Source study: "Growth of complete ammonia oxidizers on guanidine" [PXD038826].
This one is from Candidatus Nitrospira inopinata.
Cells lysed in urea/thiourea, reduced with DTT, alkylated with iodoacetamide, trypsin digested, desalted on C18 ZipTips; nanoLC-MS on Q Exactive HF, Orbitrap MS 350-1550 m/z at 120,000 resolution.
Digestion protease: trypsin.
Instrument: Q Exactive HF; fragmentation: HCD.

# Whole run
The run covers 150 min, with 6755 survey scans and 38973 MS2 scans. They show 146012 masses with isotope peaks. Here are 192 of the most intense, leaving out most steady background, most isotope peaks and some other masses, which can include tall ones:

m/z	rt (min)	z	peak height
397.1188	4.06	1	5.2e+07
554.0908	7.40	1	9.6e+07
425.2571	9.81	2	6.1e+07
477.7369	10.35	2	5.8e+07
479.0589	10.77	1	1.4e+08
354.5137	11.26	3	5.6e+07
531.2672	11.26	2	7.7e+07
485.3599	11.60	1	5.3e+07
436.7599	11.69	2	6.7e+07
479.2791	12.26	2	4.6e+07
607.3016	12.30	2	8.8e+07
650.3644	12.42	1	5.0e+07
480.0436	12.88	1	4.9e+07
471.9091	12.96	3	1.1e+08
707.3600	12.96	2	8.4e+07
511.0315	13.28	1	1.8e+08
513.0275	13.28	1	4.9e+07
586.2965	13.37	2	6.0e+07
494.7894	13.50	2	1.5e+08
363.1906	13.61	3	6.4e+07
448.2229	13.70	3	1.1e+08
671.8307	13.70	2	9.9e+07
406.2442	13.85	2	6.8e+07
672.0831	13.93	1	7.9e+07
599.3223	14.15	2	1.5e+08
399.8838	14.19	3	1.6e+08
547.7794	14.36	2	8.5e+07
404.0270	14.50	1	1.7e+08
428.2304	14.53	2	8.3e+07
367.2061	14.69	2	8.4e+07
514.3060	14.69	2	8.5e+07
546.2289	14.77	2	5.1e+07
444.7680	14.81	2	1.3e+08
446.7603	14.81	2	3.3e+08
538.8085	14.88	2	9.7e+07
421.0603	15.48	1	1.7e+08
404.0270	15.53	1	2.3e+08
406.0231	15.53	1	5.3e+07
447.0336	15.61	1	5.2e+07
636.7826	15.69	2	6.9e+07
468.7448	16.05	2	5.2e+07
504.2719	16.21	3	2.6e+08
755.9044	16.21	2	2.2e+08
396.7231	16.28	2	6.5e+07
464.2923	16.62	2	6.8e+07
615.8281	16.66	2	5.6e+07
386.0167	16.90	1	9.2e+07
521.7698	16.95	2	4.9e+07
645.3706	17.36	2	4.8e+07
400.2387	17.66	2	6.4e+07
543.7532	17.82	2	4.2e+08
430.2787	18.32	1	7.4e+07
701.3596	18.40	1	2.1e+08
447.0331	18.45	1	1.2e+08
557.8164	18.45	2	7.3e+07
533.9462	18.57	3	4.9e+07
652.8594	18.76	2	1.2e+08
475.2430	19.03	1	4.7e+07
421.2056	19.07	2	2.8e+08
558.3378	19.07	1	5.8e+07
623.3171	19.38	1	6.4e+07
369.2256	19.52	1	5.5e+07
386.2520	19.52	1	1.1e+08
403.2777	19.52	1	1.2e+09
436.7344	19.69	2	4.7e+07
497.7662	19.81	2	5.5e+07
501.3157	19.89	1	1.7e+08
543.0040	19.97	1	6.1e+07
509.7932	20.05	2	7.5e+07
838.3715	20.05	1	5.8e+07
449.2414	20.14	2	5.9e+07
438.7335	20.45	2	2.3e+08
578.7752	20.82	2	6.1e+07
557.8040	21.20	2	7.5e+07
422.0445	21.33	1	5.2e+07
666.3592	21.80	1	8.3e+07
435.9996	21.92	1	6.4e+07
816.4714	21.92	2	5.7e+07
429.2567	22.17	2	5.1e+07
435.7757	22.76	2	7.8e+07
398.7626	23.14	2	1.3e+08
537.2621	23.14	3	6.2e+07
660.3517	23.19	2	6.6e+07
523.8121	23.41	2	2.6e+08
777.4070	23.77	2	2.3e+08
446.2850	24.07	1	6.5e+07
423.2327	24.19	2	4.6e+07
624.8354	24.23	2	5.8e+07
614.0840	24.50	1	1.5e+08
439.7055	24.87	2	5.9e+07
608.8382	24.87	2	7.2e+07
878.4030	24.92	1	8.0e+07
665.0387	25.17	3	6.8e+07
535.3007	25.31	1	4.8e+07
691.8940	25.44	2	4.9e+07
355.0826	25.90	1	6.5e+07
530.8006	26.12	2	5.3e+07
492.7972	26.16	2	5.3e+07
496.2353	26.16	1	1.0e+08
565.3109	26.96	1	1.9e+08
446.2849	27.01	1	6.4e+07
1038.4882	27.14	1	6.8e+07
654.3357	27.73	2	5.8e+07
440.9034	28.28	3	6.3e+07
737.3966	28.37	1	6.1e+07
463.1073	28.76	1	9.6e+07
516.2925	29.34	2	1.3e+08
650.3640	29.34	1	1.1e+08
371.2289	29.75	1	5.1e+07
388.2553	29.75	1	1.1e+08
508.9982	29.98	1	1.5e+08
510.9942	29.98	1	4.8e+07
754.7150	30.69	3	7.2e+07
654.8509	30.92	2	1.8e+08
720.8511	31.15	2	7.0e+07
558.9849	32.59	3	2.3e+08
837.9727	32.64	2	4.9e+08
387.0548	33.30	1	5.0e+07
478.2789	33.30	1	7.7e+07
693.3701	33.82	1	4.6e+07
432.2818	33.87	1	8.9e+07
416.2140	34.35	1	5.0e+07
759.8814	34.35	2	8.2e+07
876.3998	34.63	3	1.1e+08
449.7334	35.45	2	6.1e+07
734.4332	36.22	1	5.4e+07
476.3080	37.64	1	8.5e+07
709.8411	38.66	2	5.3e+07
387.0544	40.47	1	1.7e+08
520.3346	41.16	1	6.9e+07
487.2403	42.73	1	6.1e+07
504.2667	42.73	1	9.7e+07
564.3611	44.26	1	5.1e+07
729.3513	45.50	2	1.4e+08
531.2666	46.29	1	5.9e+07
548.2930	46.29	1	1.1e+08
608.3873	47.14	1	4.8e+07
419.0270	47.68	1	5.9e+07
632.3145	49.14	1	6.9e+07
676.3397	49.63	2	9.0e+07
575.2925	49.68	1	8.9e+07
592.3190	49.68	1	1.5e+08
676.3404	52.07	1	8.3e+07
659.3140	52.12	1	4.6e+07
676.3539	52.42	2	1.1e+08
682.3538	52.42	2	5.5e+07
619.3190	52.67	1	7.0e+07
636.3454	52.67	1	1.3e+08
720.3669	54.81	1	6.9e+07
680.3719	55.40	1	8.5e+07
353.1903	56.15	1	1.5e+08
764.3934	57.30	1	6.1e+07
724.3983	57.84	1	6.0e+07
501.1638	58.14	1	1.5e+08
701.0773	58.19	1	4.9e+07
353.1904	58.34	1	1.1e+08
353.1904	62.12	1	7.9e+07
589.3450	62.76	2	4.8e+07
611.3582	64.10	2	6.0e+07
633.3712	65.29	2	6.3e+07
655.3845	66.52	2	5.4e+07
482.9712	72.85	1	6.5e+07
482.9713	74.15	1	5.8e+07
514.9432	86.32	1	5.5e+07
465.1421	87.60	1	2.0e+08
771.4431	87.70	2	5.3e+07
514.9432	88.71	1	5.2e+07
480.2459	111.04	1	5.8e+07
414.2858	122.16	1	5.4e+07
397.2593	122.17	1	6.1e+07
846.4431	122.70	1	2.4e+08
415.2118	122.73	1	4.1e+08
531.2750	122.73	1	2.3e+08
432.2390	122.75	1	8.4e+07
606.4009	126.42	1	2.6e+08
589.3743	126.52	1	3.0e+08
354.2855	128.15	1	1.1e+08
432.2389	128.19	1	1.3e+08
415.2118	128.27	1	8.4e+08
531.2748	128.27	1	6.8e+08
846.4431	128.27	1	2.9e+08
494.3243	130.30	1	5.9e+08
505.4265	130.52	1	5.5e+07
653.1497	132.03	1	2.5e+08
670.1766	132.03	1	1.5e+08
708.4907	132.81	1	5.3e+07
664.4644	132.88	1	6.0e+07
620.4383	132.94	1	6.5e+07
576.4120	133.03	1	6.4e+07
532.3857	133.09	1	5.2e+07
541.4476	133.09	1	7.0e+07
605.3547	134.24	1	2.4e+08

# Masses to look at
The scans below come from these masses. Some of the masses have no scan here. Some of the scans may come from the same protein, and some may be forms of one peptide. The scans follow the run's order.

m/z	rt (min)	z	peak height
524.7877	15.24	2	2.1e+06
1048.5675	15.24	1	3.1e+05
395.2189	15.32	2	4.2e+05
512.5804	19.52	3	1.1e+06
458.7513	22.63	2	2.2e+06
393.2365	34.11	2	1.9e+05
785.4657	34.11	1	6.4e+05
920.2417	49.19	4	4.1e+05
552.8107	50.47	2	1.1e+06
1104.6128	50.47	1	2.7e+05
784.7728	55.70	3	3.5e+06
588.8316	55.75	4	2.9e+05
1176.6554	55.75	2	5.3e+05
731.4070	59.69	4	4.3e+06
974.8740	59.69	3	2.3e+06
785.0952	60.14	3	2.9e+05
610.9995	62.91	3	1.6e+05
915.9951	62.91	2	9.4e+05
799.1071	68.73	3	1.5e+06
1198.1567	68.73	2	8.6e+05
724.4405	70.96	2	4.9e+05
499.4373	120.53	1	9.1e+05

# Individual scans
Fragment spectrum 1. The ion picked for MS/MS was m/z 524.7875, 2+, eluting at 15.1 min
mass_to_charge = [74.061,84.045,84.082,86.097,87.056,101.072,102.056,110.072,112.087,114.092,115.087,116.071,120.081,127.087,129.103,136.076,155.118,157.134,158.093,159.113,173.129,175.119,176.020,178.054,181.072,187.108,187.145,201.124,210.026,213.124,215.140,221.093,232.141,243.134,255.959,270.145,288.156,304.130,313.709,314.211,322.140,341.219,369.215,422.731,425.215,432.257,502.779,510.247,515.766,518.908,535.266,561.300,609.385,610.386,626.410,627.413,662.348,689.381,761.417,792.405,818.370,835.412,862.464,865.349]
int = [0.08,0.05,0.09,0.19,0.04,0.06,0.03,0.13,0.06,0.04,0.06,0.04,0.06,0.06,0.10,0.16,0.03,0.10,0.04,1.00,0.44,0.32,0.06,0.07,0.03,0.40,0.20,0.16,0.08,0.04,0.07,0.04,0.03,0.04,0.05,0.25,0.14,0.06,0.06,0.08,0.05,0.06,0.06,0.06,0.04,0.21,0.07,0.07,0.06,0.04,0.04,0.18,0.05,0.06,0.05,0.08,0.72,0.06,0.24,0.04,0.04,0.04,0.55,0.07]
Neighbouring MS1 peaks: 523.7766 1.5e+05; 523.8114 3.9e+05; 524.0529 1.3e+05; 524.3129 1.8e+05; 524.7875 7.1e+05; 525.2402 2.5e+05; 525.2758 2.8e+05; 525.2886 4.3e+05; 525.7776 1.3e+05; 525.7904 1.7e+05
Best match: SVTVTEGTVR
How sure: 0.99
What each peak is: 159.113 a2+, 662.348 y6+, 862.464 y8+, 173.129 int VT-CO, 187.108 b2+, 175.119 y1+, 270.145 b3-H2O+, 761.417 y7+, 432.257 y4+, 561.300 y5+, 201.124 int VT, 288.156 b3+, 74.061 immonium T, 369.215 b4-H2O+, 422.731 y8-H2O++, 112.087 immonium R-NH3, 84.045 immonium E-H2O, 158.093 y1-NH3+, 102.056 immonium E

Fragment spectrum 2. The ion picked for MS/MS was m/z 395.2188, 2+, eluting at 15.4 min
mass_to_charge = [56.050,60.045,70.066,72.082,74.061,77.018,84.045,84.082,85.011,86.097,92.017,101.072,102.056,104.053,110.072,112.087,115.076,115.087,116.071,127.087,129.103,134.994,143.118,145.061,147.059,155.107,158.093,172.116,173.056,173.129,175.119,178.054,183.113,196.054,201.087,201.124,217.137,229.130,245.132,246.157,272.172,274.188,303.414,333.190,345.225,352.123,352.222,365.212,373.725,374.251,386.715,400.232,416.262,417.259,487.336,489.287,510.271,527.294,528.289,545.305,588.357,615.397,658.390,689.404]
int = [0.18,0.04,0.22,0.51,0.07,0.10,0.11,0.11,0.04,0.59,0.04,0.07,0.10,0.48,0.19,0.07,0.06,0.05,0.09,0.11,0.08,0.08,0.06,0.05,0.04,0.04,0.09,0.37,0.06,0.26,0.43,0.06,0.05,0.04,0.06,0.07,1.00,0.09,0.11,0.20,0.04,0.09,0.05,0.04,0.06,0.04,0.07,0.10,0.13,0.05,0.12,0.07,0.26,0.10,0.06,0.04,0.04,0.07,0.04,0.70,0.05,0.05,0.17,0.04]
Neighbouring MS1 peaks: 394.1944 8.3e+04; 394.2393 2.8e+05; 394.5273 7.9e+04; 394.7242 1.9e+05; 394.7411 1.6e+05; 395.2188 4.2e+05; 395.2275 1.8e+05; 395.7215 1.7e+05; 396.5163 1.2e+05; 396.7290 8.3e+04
Best match: MIEAVAR
How sure: 0.99
What each peak is: 217.137 a2+, 545.305 y5+, 86.097 immonium L/I, 72.082 immonium V, 104.053 immonium M, 175.119 y1+, 416.262 y4+, 246.157 y2+, 658.390 y6+, 245.132 b2+, 84.045 immonium E-H2O, 102.056 immonium E, 229.130 y2-NH3+, 158.093 y1-NH3+, 112.087 immonium R-NH3, 527.294 y5-H2O+, 201.087 int EA, 345.225 y3+

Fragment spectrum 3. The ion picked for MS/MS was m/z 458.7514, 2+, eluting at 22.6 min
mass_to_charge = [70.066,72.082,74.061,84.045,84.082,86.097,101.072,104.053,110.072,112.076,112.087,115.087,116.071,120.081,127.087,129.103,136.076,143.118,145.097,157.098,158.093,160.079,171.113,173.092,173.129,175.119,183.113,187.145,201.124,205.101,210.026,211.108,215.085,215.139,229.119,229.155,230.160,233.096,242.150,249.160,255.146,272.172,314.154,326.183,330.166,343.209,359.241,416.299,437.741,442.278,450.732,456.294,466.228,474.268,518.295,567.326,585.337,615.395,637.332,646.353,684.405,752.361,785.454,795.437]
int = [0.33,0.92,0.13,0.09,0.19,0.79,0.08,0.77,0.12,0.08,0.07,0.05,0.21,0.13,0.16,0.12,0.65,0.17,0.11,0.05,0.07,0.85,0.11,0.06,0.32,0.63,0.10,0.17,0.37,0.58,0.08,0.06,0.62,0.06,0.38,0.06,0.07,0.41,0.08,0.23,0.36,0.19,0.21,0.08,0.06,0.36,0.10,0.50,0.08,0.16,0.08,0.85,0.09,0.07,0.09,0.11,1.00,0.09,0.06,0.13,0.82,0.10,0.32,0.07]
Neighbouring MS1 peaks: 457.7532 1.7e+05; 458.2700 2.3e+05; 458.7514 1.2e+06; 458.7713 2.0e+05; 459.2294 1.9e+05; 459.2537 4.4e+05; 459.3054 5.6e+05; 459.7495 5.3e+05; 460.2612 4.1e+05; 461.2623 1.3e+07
Best match: MTVEIAPR
How sure: 0.99
What each peak is: 585.337 y5+, 72.082 immonium V, 456.294 y4+, 684.405 y6+, 86.097 immonium L/I, 104.053 immonium M, 175.119 y1+, 215.085 b2-H2O+, 205.101 a2+, 233.096 b2+, 229.119 int VE, 201.124 int TV, 343.209 y3+, 255.146 y2-NH3+, 70.066 immonium P, 173.129 int TV-CO, 785.454 y7+, 314.154 b3-H2O+, 272.172 y2+, 74.061 immonium T, 567.326 y5-H2O+, 183.113 int TV-H2O, 84.045 immonium E-H2O, 326.183 y3-NH3+, 158.093 y1-NH3+, 112.087 immonium R-NH3, 330.166 int TVE, 211.108 int VE-H2O
Probable co-eluting peptide: YDYDLAR [z=2] - 359.241 y3+, 474.268 y4+, 637.332 y5+, 752.361 y6+

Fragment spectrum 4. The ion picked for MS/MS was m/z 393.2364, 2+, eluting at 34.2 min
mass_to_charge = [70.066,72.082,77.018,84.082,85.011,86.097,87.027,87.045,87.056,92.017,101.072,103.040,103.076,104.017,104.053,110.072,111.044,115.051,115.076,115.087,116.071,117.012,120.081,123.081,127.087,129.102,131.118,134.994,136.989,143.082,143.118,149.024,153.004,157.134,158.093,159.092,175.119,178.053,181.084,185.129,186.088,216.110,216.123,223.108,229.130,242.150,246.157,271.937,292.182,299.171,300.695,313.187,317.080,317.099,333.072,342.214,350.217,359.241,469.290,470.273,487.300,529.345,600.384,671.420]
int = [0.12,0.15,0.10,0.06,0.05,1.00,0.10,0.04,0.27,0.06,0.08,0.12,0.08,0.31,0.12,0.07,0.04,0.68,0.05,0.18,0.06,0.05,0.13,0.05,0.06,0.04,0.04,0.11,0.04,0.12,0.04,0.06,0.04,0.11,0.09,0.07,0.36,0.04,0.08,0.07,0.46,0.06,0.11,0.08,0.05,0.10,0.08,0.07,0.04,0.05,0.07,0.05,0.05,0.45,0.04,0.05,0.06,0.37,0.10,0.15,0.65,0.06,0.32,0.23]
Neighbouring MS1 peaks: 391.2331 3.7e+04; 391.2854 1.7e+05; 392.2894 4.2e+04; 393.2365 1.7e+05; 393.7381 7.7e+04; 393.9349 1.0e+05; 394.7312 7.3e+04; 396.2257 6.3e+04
Best match: [+43.0058]-AALQLAR
How sure: 0.90
What each peak is: 86.097 immonium L/I, 115.051 b1+, 487.300 y4+, 186.088 b2+, 359.241 y3+, 175.119 y1+, 600.384 y5+, 87.056 a1+, 671.420 y6+, 470.273 y4-NH3+, 157.134 int AL-CO, 469.290 y4-H2O+, 242.150 int LQ, 158.093 a2+, 101.072 immonium Q, 246.157 y2+, 300.695 y5++, 185.129 int AL, 299.171 b3+, 342.214 y3-NH3+, 229.130 y2-NH3+, 313.187 int ALQ, 292.182 y5-NH3++

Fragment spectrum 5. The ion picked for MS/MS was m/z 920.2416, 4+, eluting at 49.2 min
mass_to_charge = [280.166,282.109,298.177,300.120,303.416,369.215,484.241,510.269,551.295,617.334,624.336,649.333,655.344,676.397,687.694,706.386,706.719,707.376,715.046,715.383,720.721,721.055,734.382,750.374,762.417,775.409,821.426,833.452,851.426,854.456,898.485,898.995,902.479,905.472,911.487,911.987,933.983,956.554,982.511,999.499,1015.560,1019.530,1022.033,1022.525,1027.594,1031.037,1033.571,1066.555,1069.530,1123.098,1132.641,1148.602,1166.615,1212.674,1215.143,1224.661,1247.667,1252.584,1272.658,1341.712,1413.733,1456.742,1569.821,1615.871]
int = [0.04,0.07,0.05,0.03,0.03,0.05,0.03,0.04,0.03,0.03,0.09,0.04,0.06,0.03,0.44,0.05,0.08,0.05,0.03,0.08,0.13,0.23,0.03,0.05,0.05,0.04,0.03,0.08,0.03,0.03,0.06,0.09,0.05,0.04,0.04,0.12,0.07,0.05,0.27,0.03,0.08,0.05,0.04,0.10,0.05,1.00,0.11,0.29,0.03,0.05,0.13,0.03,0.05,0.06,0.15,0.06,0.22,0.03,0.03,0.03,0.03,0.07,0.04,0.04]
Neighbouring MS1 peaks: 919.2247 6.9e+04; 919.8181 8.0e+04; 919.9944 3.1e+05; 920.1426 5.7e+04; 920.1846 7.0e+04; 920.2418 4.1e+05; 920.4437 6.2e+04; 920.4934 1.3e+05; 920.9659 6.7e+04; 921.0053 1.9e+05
Best match: VPSVHELASLVDPSIAPPGPTLREGHPFTNVQSAR at M+2
How sure: 0.90
What each peak is: 1031.037 y19++, 687.694 y19+++, 1066.555 y20++, 1247.667 b12+, 1215.143 y23++, 1132.641 b11+, 1033.571 b10+, 1022.525 y19-NH3++, 624.336 b12++, 1015.560 b10-H2O+, 833.452 b8+, 282.109 int DPS-H2O, 655.344 y18+++, 707.376 b14-H2O++, 1123.098 y21++, 1019.530 y9+, 902.479 b9-H2O+, 1166.615 y22++, 298.177 int PSI, 369.215 int PSIA, 762.417 b7+, 905.472 y16++, 649.333 b6+, 1569.821 y30-H2O++, 280.166 int PSI-H2O, 1022.033 y19-H2O++, 1615.871 b16+, 510.269 y9++, 775.409 y7+, 1272.658 y24++, 300.120 int DPS, 1413.733 b14-H2O+

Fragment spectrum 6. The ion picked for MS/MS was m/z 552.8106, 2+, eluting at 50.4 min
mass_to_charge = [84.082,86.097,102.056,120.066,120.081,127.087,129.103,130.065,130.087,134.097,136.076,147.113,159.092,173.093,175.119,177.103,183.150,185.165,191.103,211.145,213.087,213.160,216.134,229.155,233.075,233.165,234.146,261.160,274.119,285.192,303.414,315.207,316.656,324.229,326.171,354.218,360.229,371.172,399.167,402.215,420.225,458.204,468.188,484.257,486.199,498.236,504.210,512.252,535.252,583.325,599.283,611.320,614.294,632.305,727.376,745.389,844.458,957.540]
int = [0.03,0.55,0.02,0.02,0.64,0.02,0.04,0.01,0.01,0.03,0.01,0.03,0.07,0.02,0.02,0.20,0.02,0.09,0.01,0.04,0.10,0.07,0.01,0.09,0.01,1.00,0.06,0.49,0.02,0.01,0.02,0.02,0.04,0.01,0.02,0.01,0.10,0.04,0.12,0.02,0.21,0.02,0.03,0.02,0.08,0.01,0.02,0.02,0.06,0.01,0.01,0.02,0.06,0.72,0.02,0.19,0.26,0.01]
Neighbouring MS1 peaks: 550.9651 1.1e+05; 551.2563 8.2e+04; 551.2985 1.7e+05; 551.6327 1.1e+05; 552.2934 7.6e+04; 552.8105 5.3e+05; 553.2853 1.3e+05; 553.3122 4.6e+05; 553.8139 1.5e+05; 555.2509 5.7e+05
Best match: FIVLPDWSK
How sure: 0.99
What each peak is: 233.165 a2+, 632.305 y5+, 120.081 immonium F, 86.097 immonium L/I, 261.160 b2+, 844.458 y7+, 420.225 y3+, 745.389 y6+, 399.167 int PDW, 213.087 int PD, 360.229 b3+, 185.165 int IV-CO, 486.199 int PDWS, 213.160 int IV, 159.092 immonium W, 234.146 y2+, 535.252 y4+, 614.294 y5-H2O+, 211.145 int LP, 129.103 y1-H2O+, 316.656 y5++, 147.113 y1+, 84.082 immonium K-NH3, 183.150 int LP-CO, 326.171 int LPD, 512.252 int LPDW, 274.119 int WS, 402.215 y3-H2O+, 727.376 y6-H2O+, 216.134 y2-H2O+, 957.540 y8+, 130.087 y1-NH3+

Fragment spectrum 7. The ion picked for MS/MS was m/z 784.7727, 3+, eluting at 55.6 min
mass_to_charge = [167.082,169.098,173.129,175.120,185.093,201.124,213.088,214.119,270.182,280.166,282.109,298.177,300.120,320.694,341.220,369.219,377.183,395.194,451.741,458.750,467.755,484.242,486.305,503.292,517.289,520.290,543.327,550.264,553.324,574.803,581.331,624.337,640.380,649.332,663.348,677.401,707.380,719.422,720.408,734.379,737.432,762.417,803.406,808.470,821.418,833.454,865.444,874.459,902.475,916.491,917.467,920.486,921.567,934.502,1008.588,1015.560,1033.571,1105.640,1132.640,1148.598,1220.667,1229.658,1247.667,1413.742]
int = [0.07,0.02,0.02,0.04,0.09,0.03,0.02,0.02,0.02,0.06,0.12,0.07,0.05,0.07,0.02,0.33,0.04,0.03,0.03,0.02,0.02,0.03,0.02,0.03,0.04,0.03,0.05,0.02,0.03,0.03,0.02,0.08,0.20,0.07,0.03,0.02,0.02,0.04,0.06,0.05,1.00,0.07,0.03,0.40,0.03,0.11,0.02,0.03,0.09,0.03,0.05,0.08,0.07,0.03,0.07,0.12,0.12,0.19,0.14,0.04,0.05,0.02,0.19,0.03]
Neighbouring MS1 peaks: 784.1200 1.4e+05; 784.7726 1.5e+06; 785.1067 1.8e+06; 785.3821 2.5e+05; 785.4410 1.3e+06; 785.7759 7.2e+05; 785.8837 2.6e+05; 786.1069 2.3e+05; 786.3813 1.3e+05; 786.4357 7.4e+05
Best match: VPSVHELASLVDPSIAPPGPTLR
How sure: 0.99
What each peak is: 737.432 y7+, 808.470 y8+, 369.219 y7++, 640.380 y6+, 1247.667 b12+, 1105.640 y11+, 1132.640 b11+, 1033.571 b10+, 282.109 int DPS-H2O, 1015.560 b10-H2O+, 833.454 b8+, 185.093 int PS, 902.475 b9-H2O+, 920.486 b9+, 624.337 b12++, 298.177 int PSI, 320.694 y6++, 762.417 b7+, 167.082 int PS-H2O, 649.332 b6+, 1008.588 y10+, 280.166 int PSI-H2O, 720.408 y7-NH3+, 543.327 y5+, 1220.667 y12+, 300.120 int DPS, 175.120 y1+, 517.289 b10++, 719.422 y7-H2O+, 663.348 int PSVHEL, 520.290 b5+, 1413.742 b14-H2O+, 201.124 int SL, 553.324 y11++, 451.741 b9-H2O++, 550.264 int PSVHE, 1229.658 b12-H2O+, 173.129 int SL-CO, 707.380 b14-H2O++, 486.305 y4+, 213.088 int DP, 169.098 int AP

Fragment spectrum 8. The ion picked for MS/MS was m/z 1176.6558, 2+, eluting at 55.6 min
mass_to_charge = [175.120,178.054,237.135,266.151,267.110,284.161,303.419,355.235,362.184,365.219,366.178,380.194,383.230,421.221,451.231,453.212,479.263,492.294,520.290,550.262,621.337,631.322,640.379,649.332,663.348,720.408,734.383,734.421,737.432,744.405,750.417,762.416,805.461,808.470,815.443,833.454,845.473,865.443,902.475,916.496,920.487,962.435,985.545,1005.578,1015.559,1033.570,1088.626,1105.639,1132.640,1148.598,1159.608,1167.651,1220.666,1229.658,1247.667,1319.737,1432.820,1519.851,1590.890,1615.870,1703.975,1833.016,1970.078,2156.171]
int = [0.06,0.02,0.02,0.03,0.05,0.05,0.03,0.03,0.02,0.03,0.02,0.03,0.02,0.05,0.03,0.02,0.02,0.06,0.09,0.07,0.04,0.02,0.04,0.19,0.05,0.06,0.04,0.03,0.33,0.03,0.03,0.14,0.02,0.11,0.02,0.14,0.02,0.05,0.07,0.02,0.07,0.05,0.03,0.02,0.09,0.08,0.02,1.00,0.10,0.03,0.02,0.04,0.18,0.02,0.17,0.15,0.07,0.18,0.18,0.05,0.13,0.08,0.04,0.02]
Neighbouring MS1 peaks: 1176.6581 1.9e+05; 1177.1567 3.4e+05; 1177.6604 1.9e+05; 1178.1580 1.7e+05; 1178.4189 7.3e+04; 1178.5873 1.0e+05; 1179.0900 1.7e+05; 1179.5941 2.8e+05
The same neutral mass as scan 7, in a different charge state and at about the same time. Recurring here: that scan's b11+, b12+, y1+, y6+, y7+, y8+, y11+ and y12+.
Best match: VPSVHELASLVDPSIAPPGPTLR
How sure: 0.99
What each peak is: 1105.639 y11+, 737.432 y7+, 649.332 b6+, 1519.851 y15+, 1220.666 y12+, 1590.890 y16+, 1247.667 b12+, 1319.737 y13+, 762.416 b7+, 833.454 b8+, 1703.975 y17+, 808.470 y8+, 1132.640 b11+, 520.290 b5+, 1015.559 b10-H2O+, 1033.570 b10+, 1833.016 y18+, 1432.820 y14+, 920.487 b9+, 902.475 b9-H2O+, 550.262 int PSVHE, 720.408 y7-NH3+, 492.294 a5+, 175.120 y1+, 663.348 int PSVHEL, 421.221 int PSVH, 267.110 int HE, 1615.870 b16+, 284.161 b3+, 621.337 a6+, 1167.651 prec-H2O++, 1970.078 y19+, 640.379 y6+, 451.231 int HELA, 266.151 b3-H2O+, 380.194 int HEL, 734.421 a7+, 985.545 y19++, 744.405 b7-H2O+, 365.219 b4-H2O+, 355.235 a4+, 479.263 int VHEL, 237.135 int VH, 631.322 b6-H2O+, 1229.658 b12-H2O+, 366.178 int VHE, 815.443 b8-H2O+, 383.230 b4+, 805.461 a8+, 453.212 int SVHE, 362.184 int HEL-H2O, 1005.578 a10+, 2156.171 y21+

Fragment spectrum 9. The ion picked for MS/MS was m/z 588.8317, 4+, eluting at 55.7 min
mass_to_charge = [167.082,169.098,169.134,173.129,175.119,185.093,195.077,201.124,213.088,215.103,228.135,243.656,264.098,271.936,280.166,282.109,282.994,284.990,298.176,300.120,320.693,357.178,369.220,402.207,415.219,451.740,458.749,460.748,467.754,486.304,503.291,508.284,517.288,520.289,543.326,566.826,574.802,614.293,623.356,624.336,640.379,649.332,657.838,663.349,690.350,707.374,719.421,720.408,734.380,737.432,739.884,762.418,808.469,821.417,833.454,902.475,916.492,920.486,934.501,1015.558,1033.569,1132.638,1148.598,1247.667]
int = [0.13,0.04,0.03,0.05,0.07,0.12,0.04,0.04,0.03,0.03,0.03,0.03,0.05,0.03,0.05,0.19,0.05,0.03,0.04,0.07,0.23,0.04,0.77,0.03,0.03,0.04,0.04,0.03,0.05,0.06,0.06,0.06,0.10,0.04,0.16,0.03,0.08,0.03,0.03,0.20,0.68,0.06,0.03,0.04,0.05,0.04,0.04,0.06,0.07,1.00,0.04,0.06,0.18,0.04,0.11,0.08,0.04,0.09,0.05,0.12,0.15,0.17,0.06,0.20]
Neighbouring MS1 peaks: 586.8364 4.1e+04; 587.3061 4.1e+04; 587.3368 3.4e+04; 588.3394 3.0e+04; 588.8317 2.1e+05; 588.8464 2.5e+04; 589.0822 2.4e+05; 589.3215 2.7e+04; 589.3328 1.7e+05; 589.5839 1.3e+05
Same neutral mass as scan 8, at another charge and at about the same time. Shared peaks include scan 8's b9+, b10+, b11+, b12+, y1+, y6+, y7+ and y8+.
Best match: VPSVHELASLVDPSIAPPGPTLR
How sure: 0.99
What each peak is: 737.432 y7+, 369.220 y7++, 640.379 y6+, 320.693 y6++, 624.336 b12++, 1247.667 b12+, 282.109 int DPS-H2O, 808.469 y8+, 1132.638 b11+, 543.326 y5+, 1033.569 b10+, 167.082 int PS-H2O, 185.093 int PS, 1015.558 b10-H2O+, 833.454 b8+, 517.288 b10++, 920.486 b9+, 902.475 b9-H2O+, 300.120 int DPS, 175.119 y1+, 762.418 b7+, 649.332 b6+, 486.304 y4+, 720.408 y7-NH3+, 508.284 b10-H2O++, 173.129 int SL-CO, 280.166 int PSI-H2O, 298.176 int PSI, 451.740 b9-H2O++, 707.374 b14-H2O++, 201.124 int SL, 520.289 b5+, 663.349 int PSVHEL, 719.421 y7-H2O+, 169.098 int AP, 623.356 y6-NH3+, 566.826 b11++, 213.088 int DP, 243.656 y4++, 215.103 int VD, 415.219 int SLVD, 460.748 b9++, 169.134 a2+

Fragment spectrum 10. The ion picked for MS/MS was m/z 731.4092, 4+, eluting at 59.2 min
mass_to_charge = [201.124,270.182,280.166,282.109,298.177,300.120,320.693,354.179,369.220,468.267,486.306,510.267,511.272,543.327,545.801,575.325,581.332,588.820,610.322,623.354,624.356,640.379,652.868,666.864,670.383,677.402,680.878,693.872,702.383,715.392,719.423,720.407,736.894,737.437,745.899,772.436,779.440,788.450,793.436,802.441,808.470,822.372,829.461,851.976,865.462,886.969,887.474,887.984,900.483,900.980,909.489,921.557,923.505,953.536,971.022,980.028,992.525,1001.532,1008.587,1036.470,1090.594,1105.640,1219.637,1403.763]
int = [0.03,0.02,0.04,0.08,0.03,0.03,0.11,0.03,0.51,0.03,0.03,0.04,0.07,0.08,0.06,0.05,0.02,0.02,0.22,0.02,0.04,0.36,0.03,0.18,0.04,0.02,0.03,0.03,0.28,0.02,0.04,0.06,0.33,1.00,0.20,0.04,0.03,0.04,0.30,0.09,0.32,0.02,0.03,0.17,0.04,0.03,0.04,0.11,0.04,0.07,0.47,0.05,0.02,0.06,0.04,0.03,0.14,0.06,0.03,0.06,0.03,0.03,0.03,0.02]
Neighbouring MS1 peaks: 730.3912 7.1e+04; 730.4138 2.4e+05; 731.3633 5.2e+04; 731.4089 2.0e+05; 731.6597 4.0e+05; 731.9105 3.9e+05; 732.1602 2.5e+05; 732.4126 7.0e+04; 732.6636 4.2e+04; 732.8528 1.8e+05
Relative to scan 9, the neutral mass is about 570.31 Da heavier. The peaks in common include that scan's y4+, y5+, y6+, y6++, y7+, y7++ and y8+. Shifted by that mass, divided by the ion's charge: scan 9's b5+ to 1090.594 (b9+ here), b6+ to 1219.637 (b10+ here), b8+ to 1403.763 (b12+ here), b9++ to 745.899 (b13++ here), b10++ to 802.441 (b14++ here).
Best match: K[+43.0058]GWRVPSVHELASLVDPSIAPPGPTLR
How sure: 0.65
Competing matches: [+43.0058]-KGWRVPSVHELASLVDPSIAPPGPTLR (0.15)
The site of the modification is ambiguous.
What each peak is (first sequence): 737.437 y7+, 369.220 y7++, 909.489 b16++, 640.379 y6+, 736.894 b13-H2O++, 808.470 y8+, 793.436 b14-H2O++, 702.383 b12++, 610.322 b10++, 745.899 b13++, 666.864 b11++, 851.976 b15++, 992.525 b18-H2O++, 320.693 y6++, 802.441 b14++, 543.327 y5+, 282.109 int DPS-H2O, 900.980 b16-NH3++, 953.536 b8+, 1001.532 b18++, 720.407 y7-NH3+, 545.801 b9++, 921.557 y9+, 719.423 y7-H2O+, 900.483 b16-H2O++, 670.383 b5+, 280.166 int PSI-H2O, 1090.594 b9+, 298.177 int PSI, 201.124 int SL, 693.872 b12-NH3++, 300.120 int DPS, 1008.587 y10+, 1105.640 y11+, 468.267 b8-H2O++, 1219.637 b10+, 486.306 y4+, 623.354 y6-NH3+, 1403.763 b12+

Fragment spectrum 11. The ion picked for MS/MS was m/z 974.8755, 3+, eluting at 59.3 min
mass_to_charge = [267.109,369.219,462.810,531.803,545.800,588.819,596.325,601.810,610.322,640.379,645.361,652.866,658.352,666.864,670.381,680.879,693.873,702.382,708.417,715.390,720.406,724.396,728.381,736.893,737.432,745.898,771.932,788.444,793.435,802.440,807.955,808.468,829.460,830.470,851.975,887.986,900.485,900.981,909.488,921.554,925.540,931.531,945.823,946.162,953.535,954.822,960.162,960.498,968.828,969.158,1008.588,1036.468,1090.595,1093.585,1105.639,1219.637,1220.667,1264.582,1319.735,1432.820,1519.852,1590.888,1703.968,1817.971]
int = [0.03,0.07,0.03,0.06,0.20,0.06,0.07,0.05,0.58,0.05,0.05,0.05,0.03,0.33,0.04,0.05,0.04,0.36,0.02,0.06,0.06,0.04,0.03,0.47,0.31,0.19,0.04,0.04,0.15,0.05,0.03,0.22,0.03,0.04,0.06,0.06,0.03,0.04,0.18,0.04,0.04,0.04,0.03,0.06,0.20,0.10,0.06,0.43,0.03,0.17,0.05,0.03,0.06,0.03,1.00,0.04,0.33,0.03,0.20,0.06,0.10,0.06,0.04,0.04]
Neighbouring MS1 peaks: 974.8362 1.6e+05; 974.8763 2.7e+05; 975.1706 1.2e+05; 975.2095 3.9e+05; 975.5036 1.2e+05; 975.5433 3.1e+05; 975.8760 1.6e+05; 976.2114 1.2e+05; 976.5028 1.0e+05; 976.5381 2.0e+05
Compared with scan 9, the neutral mass is about 570.31 Da heavier. Shared peaks include scan 9's y6+, y7+, y7++ and y8+. Moved by the same mass, divided by the ion's charge: scan 9's b5+ to 1090.595 (b9+ here), b6+ to 1219.637 (b10+ here), b9++ to 745.898 (b13++ here), b10++ to 802.440 (b14++ here), b11++ to 851.975 (b15++ here).
Best match: K[+43.0058]GWRVPSVHELASLVDPSIAPPGPTLR
How sure: 0.80
Competing matches: [+43.0058]-KGWRVPSVHELASLVDPSIAPPGPTLR (0.10)
The site of the modification is ambiguous.
What each peak is (first sequence): 1105.639 y11+, 610.322 b10++, 736.893 b13-H2O++, 702.382 b12++, 1220.667 y12+, 666.864 b11++, 737.432 y7+, 808.468 y8+, 545.800 b9++, 1319.735 y13+, 953.535 b8+, 745.898 b13++, 909.488 b16++, 793.435 b14-H2O++, 1519.852 y15+, 369.219 y7++, 1590.888 y16+, 851.975 b15++, 1090.595 b9+, 1432.820 y14+, 720.406 y7-NH3+, 640.379 y6+, 1008.588 y10+, 601.810 b10-NH3++, 802.440 b14++, 921.554 y9+, 1703.968 y17+, 1817.971 b16+, 670.381 b5+, 900.981 b16-NH3++, 693.873 b12-NH3++, 925.540 a8+, 1219.637 b10+, 267.109 int HE, 1093.585 b20++, 900.485 b16-H2O++, 658.352 b11-NH3++

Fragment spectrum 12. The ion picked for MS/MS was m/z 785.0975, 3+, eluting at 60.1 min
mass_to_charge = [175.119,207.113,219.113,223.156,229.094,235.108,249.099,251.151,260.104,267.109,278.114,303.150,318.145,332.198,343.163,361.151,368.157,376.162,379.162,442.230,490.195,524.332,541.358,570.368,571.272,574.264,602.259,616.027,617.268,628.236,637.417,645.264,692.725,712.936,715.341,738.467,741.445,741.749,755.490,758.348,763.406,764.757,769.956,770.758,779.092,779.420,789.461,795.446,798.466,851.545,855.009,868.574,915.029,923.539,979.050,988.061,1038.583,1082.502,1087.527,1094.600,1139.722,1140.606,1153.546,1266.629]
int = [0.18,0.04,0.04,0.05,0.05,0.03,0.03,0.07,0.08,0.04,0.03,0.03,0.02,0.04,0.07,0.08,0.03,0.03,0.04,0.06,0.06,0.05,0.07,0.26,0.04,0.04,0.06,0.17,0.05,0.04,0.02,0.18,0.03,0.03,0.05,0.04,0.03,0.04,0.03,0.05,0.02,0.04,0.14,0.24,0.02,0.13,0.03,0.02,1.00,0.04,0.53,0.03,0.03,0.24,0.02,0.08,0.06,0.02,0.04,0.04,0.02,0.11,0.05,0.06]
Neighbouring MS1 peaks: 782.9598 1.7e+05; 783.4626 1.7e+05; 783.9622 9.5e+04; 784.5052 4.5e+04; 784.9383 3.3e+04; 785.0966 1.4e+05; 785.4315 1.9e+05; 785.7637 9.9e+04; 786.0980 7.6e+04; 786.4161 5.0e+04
Best match: [+43.0058]-SFTEHLGGGGLDASLLTLPLRR
How sure: 0.90
What each peak is: 798.466 y16++, 855.009 y17++, 570.368 y10++, 923.539 y18++, 645.264 b5+, 175.119 y1+, 769.956 y15++, 779.420 prec-NH3+++, 988.061 y19++, 260.104 b2-H2O+, 361.151 b3-H2O+, 343.163 int GGLD, 541.358 y4+, 251.151 int HL, 490.195 b4-H2O+, 1038.583 y20++, 229.094 int GGGG, 223.156 int HL-CO, 758.348 b6+, 617.268 a5+, 524.332 y4-NH3+, 738.467 y6-NH3+, 851.545 y7-NH3+, 741.749 y21+++, 267.109 int EH, 379.162 b3+, 741.445 y14++, 692.725 y20+++, 755.490 y6+, 712.936 y13++, 789.461 y16-H2O++, 368.157 int TEH, 868.574 y7+, 915.029 y18-NH3++, 249.099 int EH-H2O, 278.114 b2+, 637.417 y5-NH3+, 779.092 prec-H2O+++, 979.050 y19-H2O++, 1139.722 y10+

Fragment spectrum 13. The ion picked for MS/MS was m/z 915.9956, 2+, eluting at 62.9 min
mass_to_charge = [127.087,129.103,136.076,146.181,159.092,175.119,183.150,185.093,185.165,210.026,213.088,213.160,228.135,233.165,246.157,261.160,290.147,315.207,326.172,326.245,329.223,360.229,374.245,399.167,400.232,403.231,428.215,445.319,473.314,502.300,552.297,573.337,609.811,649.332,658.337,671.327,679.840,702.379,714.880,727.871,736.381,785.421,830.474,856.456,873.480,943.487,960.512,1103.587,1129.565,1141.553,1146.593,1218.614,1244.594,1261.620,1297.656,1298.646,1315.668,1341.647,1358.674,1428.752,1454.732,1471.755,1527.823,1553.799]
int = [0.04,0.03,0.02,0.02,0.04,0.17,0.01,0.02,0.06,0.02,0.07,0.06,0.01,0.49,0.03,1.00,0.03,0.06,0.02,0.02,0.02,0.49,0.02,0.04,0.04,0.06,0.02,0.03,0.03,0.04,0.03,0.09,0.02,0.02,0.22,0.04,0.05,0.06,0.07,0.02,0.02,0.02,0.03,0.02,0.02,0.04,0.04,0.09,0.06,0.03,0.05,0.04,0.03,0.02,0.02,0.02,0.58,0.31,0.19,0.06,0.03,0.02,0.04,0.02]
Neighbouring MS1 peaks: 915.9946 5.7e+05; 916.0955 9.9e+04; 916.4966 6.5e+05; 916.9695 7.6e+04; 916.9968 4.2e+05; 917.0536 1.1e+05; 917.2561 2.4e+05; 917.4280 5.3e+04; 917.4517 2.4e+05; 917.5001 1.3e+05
Compared with scan 6, this peptide measures about 726.37 Da heavier. The peaks in common include that scan's b2+ and b3+. Shifted by that mass: that scan's y1+ to 873.480 (y7+ here), y2+ to 960.512 (y8+ here), y3+ to 1146.593 (y9+ here), y4+ to 1261.620 (y10+ here), y5+ to 1358.674 (y11+ here).
Best match: FIVLPDWSK[+43.0058]EAVLDR
How sure: 0.85
What each peak is: 261.160 b2+, 233.165 a2+, 360.229 b3+, 1341.647 y11-NH3+, 1358.674 y11+, 175.119 y1+, 573.337 y5+, 714.880 b12++, 213.088 int PD, 702.379 y6+, 403.231 y3+, 213.160 int IV, 1129.565 y9-NH3+, 185.165 int IV-CO, 1428.752 b12+, 1146.593 y9+, 679.840 y11++, 671.327 y11-NH3++, 159.092 immonium W, 502.300 y4+, 960.512 y8+, 943.487 y8-NH3+, 399.167 int PDW, 1454.732 y12-NH3+, 1244.594 y10-NH3+, 290.147 y2+, 445.319 a4+, 473.314 b4+, 873.480 y7+, 1553.799 y13-NH3+, 1471.755 y12+, 185.093 int PD-CO, 1261.620 y10+, 326.245 int IVL, 736.381 y12++, 856.456 y7-NH3+, 727.871 y12-NH3++, 326.172 int LPD

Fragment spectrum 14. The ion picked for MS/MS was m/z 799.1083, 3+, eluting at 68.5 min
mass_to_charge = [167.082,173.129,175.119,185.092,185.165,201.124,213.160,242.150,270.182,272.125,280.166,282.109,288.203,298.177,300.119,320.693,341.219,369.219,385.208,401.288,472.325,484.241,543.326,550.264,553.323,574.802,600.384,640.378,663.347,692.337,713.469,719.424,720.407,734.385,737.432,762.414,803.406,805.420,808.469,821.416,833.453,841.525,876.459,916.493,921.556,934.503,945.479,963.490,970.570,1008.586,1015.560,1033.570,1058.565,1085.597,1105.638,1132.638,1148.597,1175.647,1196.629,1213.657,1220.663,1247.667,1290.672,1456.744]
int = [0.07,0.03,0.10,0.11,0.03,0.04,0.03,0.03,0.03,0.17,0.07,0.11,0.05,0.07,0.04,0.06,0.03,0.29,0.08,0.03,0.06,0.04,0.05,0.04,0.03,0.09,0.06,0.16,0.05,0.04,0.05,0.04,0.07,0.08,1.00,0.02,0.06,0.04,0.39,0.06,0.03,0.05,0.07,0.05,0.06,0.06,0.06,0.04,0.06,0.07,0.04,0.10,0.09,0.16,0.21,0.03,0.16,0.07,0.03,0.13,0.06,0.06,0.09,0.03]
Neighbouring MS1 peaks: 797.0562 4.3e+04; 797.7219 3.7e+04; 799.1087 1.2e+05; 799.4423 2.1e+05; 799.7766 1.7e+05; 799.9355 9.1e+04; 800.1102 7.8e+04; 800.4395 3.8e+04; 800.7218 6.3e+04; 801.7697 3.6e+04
Compared with scan 9, the neutral mass is about 43.01 Da heavier. Recurring here: scan 9's y1+, y5+, y6+, y6++, y7+, y7++ and y8+. Moved by the same mass: that scan's b6+ to 692.337, b7+ to 805.420, b8+ to 876.459, b9+ to 963.490, b11+ to 1175.647.
Best match: [+43.0058]-VPSVHELASLVDPSIAPPGPTLR
How sure: 0.80
What each peak is: 737.432 y7+, 808.469 y8+, 369.219 y7++, 1105.638 y11+, 640.378 y6+, 185.092 int PS, 282.109 int DPS-H2O, 175.119 y1+, 1290.672 b12+, 1058.565 b10-H2O+, 167.082 int PS-H2O, 720.407 y7-NH3+, 298.177 int PSI, 1008.586 y10+, 876.459 b8+, 280.166 int PSI-H2O, 1175.647 b11+, 945.479 b9-H2O+, 320.693 y6++, 921.556 y9+, 1220.663 y12+, 288.203 y2+, 543.326 y5+, 663.347 int PSVHEL, 963.490 b9+, 805.420 b7+, 550.264 int PSVHE, 300.119 int DPS, 201.124 int SL, 692.337 b6+, 719.424 y7-H2O+, 185.165 int LV-CO, 213.160 int LV, 1456.744 b14-H2O+, 173.129 int SL-CO, 553.323 y11++

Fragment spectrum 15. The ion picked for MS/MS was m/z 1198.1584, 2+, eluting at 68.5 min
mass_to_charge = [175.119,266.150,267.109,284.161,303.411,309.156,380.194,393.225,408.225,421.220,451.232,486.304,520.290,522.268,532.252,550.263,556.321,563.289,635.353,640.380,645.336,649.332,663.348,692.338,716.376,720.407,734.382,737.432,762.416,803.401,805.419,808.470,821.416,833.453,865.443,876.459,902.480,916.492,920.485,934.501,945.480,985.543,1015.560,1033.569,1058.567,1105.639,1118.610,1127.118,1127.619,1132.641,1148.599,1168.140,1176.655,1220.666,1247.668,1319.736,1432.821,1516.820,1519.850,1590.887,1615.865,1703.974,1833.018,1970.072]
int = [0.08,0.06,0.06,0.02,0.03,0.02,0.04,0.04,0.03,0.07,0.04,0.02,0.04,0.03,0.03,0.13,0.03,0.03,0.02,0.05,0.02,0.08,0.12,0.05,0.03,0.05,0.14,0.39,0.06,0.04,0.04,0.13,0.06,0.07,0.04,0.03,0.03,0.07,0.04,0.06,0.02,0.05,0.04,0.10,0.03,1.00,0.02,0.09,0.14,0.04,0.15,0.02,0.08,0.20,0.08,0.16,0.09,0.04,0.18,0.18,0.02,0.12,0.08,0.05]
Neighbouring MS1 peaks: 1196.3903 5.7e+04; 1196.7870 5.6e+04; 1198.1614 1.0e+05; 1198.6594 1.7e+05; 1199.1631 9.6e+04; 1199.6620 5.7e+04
Against scan 9, this peptide measures about 43.00 Da heavier. Shared peaks include that scan's y1+, y4+, y6+, y7+ and y8+. Moved by the same mass: scan 9's b5+ to 563.289, b6+ to 692.338, b7+ to 805.419, b8+ to 876.459.
Best match: [+43.0058]-VPSVHELASLVDPSIAPPGPTLR
How sure: 0.90
What each peak is: 1105.639 y11+, 737.432 y7+, 1220.666 y12+, 1519.850 y15+, 1590.887 y16+, 1319.736 y13+, 1127.619 y22++ iso1, 550.263 int PSVHE, 808.470 y8+, 663.348 int PSVHEL, 1703.974 y17+, 1127.118 y22++, 1432.821 y14+, 175.119 y1+, 1833.018 y18+, 421.220 int PSVH, 267.109 int HE, 266.150 int APP, 1970.072 y19+, 692.338 b6+, 985.543 y19++, 640.380 y6+, 720.407 y7-NH3+, 805.419 b7+, 451.232 int HELA, 380.194 int HEL, 876.459 b8+, 1058.567 b10-H2O+, 563.289 b5+, 408.225 b4-H2O+, 1118.610 y22-NH3++, 486.304 y4+, 945.480 b9-H2O+, 284.161 int PSV, 309.156 b3-H2O+

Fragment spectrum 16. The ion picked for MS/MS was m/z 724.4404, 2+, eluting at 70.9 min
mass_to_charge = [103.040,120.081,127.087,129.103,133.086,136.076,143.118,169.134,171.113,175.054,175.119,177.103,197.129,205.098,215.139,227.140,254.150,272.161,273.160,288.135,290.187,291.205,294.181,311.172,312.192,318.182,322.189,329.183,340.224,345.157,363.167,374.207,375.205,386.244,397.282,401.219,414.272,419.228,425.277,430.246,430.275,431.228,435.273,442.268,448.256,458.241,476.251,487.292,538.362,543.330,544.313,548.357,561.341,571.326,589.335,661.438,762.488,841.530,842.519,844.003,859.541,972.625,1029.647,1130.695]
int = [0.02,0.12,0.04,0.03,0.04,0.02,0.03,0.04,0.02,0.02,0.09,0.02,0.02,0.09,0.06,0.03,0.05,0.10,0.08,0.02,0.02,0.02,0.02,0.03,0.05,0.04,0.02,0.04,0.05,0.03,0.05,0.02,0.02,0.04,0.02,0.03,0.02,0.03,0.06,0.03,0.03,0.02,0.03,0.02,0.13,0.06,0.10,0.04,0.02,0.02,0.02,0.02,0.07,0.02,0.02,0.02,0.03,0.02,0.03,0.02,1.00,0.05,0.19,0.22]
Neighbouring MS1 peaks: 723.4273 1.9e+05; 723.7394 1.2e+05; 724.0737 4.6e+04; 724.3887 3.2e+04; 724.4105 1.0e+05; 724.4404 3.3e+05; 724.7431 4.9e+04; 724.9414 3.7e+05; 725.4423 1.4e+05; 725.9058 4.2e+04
Best match: FGITGIPTLILFR
How sure: 0.99
What each peak is: 859.541 y7+, 1130.695 y10+, 1029.647 y9+, 448.256 a5+, 120.081 immonium F, 476.251 b5+, 272.161 int GIT, 175.119 y1+, 205.098 b2+, 561.341 a6+, 458.241 b5-H2O+, 215.139 int IT, 425.277 int IPTL, 254.150 int GIT-H2O, 972.625 y8+, 312.192 int IPT, 318.182 b3+, 329.183 int GITG, 435.273 y3+, 842.519 y7-NH3+, 419.228 b4+, 430.275 y7++, 401.219 b4-H2O+, 143.118 int GI-CO, 762.488 y6+, 171.113 int GI, 294.181 int IPT-H2O, 197.129 int IT-H2O, 548.357 y4+, 322.189 y2+, 538.362 int PTLIL, 661.438 y5+, 841.530 y7-H2O+, 571.326 b6-H2O+, 290.187 a3+, 589.335 b6+, 177.103 a2+

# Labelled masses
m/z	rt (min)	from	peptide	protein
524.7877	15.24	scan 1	SVTVTEGTVR	Glucoamylase (A0A0S4KMG9)
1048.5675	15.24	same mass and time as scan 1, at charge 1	SVTVTEGTVR	Glucoamylase (A0A0S4KMG9)
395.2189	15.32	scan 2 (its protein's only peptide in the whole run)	MIEAVAR	atpE (rests on one peptide)
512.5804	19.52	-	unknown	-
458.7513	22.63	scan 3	MTVEIAPR	Glucoamylase (A0A0S4KMG9)
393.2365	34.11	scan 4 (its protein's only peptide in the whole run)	[+43.0058]-AALQLAR	gpsA (rests on one peptide)
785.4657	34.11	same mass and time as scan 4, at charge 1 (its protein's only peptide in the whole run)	[+43.0058]-AALQLAR	gpsA (rests on one peptide)
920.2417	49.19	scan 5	VPSVHELASLVDPSIAPPGPTLREGHPFTNVQSAR at M+2	Lcl C-terminal domain-containing protein (A0A0S4KRZ4)
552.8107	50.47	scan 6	FIVLPDWSK	Lcl C-terminal domain-containing protein (A0A0S4KRZ4)
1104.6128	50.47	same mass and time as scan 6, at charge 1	FIVLPDWSK	Lcl C-terminal domain-containing protein (A0A0S4KRZ4)
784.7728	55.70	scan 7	VPSVHELASLVDPSIAPPGPTLR	Lcl C-terminal domain-containing protein (A0A0S4KRZ4)
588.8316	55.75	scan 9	VPSVHELASLVDPSIAPPGPTLR	Lcl C-terminal domain-containing protein (A0A0S4KRZ4)
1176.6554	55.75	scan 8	VPSVHELASLVDPSIAPPGPTLR	Lcl C-terminal domain-containing protein (A0A0S4KRZ4)
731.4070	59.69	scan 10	K[+43.0058]GWRVPSVHELASLVDPSIAPPGPTLR (uncertain)	Lcl C-terminal domain-containing protein (A0A0S4KRZ4), if the peptide is right
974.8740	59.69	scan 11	K[+43.0058]GWRVPSVHELASLVDPSIAPPGPTLR (site uncertain)	Lcl C-terminal domain-containing protein (A0A0S4KRZ4)
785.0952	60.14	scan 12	[+43.0058]-SFTEHLGGGGLDASLLTLPLRR	Glucoamylase (A0A0S4KMG9)
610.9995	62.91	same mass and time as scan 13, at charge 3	FIVLPDWSK[+43.0058]EAVLDR	Lcl C-terminal domain-containing protein (A0A0S4KRZ4)
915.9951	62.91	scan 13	FIVLPDWSK[+43.0058]EAVLDR	Lcl C-terminal domain-containing protein (A0A0S4KRZ4)
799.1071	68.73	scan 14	[+43.0058]-VPSVHELASLVDPSIAPPGPTLR (uncertain)	Lcl C-terminal domain-containing protein (A0A0S4KRZ4), if the peptide is right
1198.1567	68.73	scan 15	[+43.0058]-VPSVHELASLVDPSIAPPGPTLR	Lcl C-terminal domain-containing protein (A0A0S4KRZ4)
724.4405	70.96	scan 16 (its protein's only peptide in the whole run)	FGITGIPTLILFR	trxC (rests on one peptide)
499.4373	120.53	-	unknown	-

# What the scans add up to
- Scans 1, 3 and 12: 3 peptides of Glucoamylase (NITINOP_0669, A0A0S4KMG9, Candidatus Nitrospira). These scans cover residues 125-142 and 463-484 of its 609 residues.
- Scans 5, 6, 7, 8, 9, 11, 13 and 15: 5 peptides of Lcl C-terminal domain-containing protein (NITINOP_0132, A0A0S4KRZ4, Candidatus Nitrospira). These scans cover residues 52-66 and 99-137 of its 189 residues. Scans 10 and 14 may belong here too.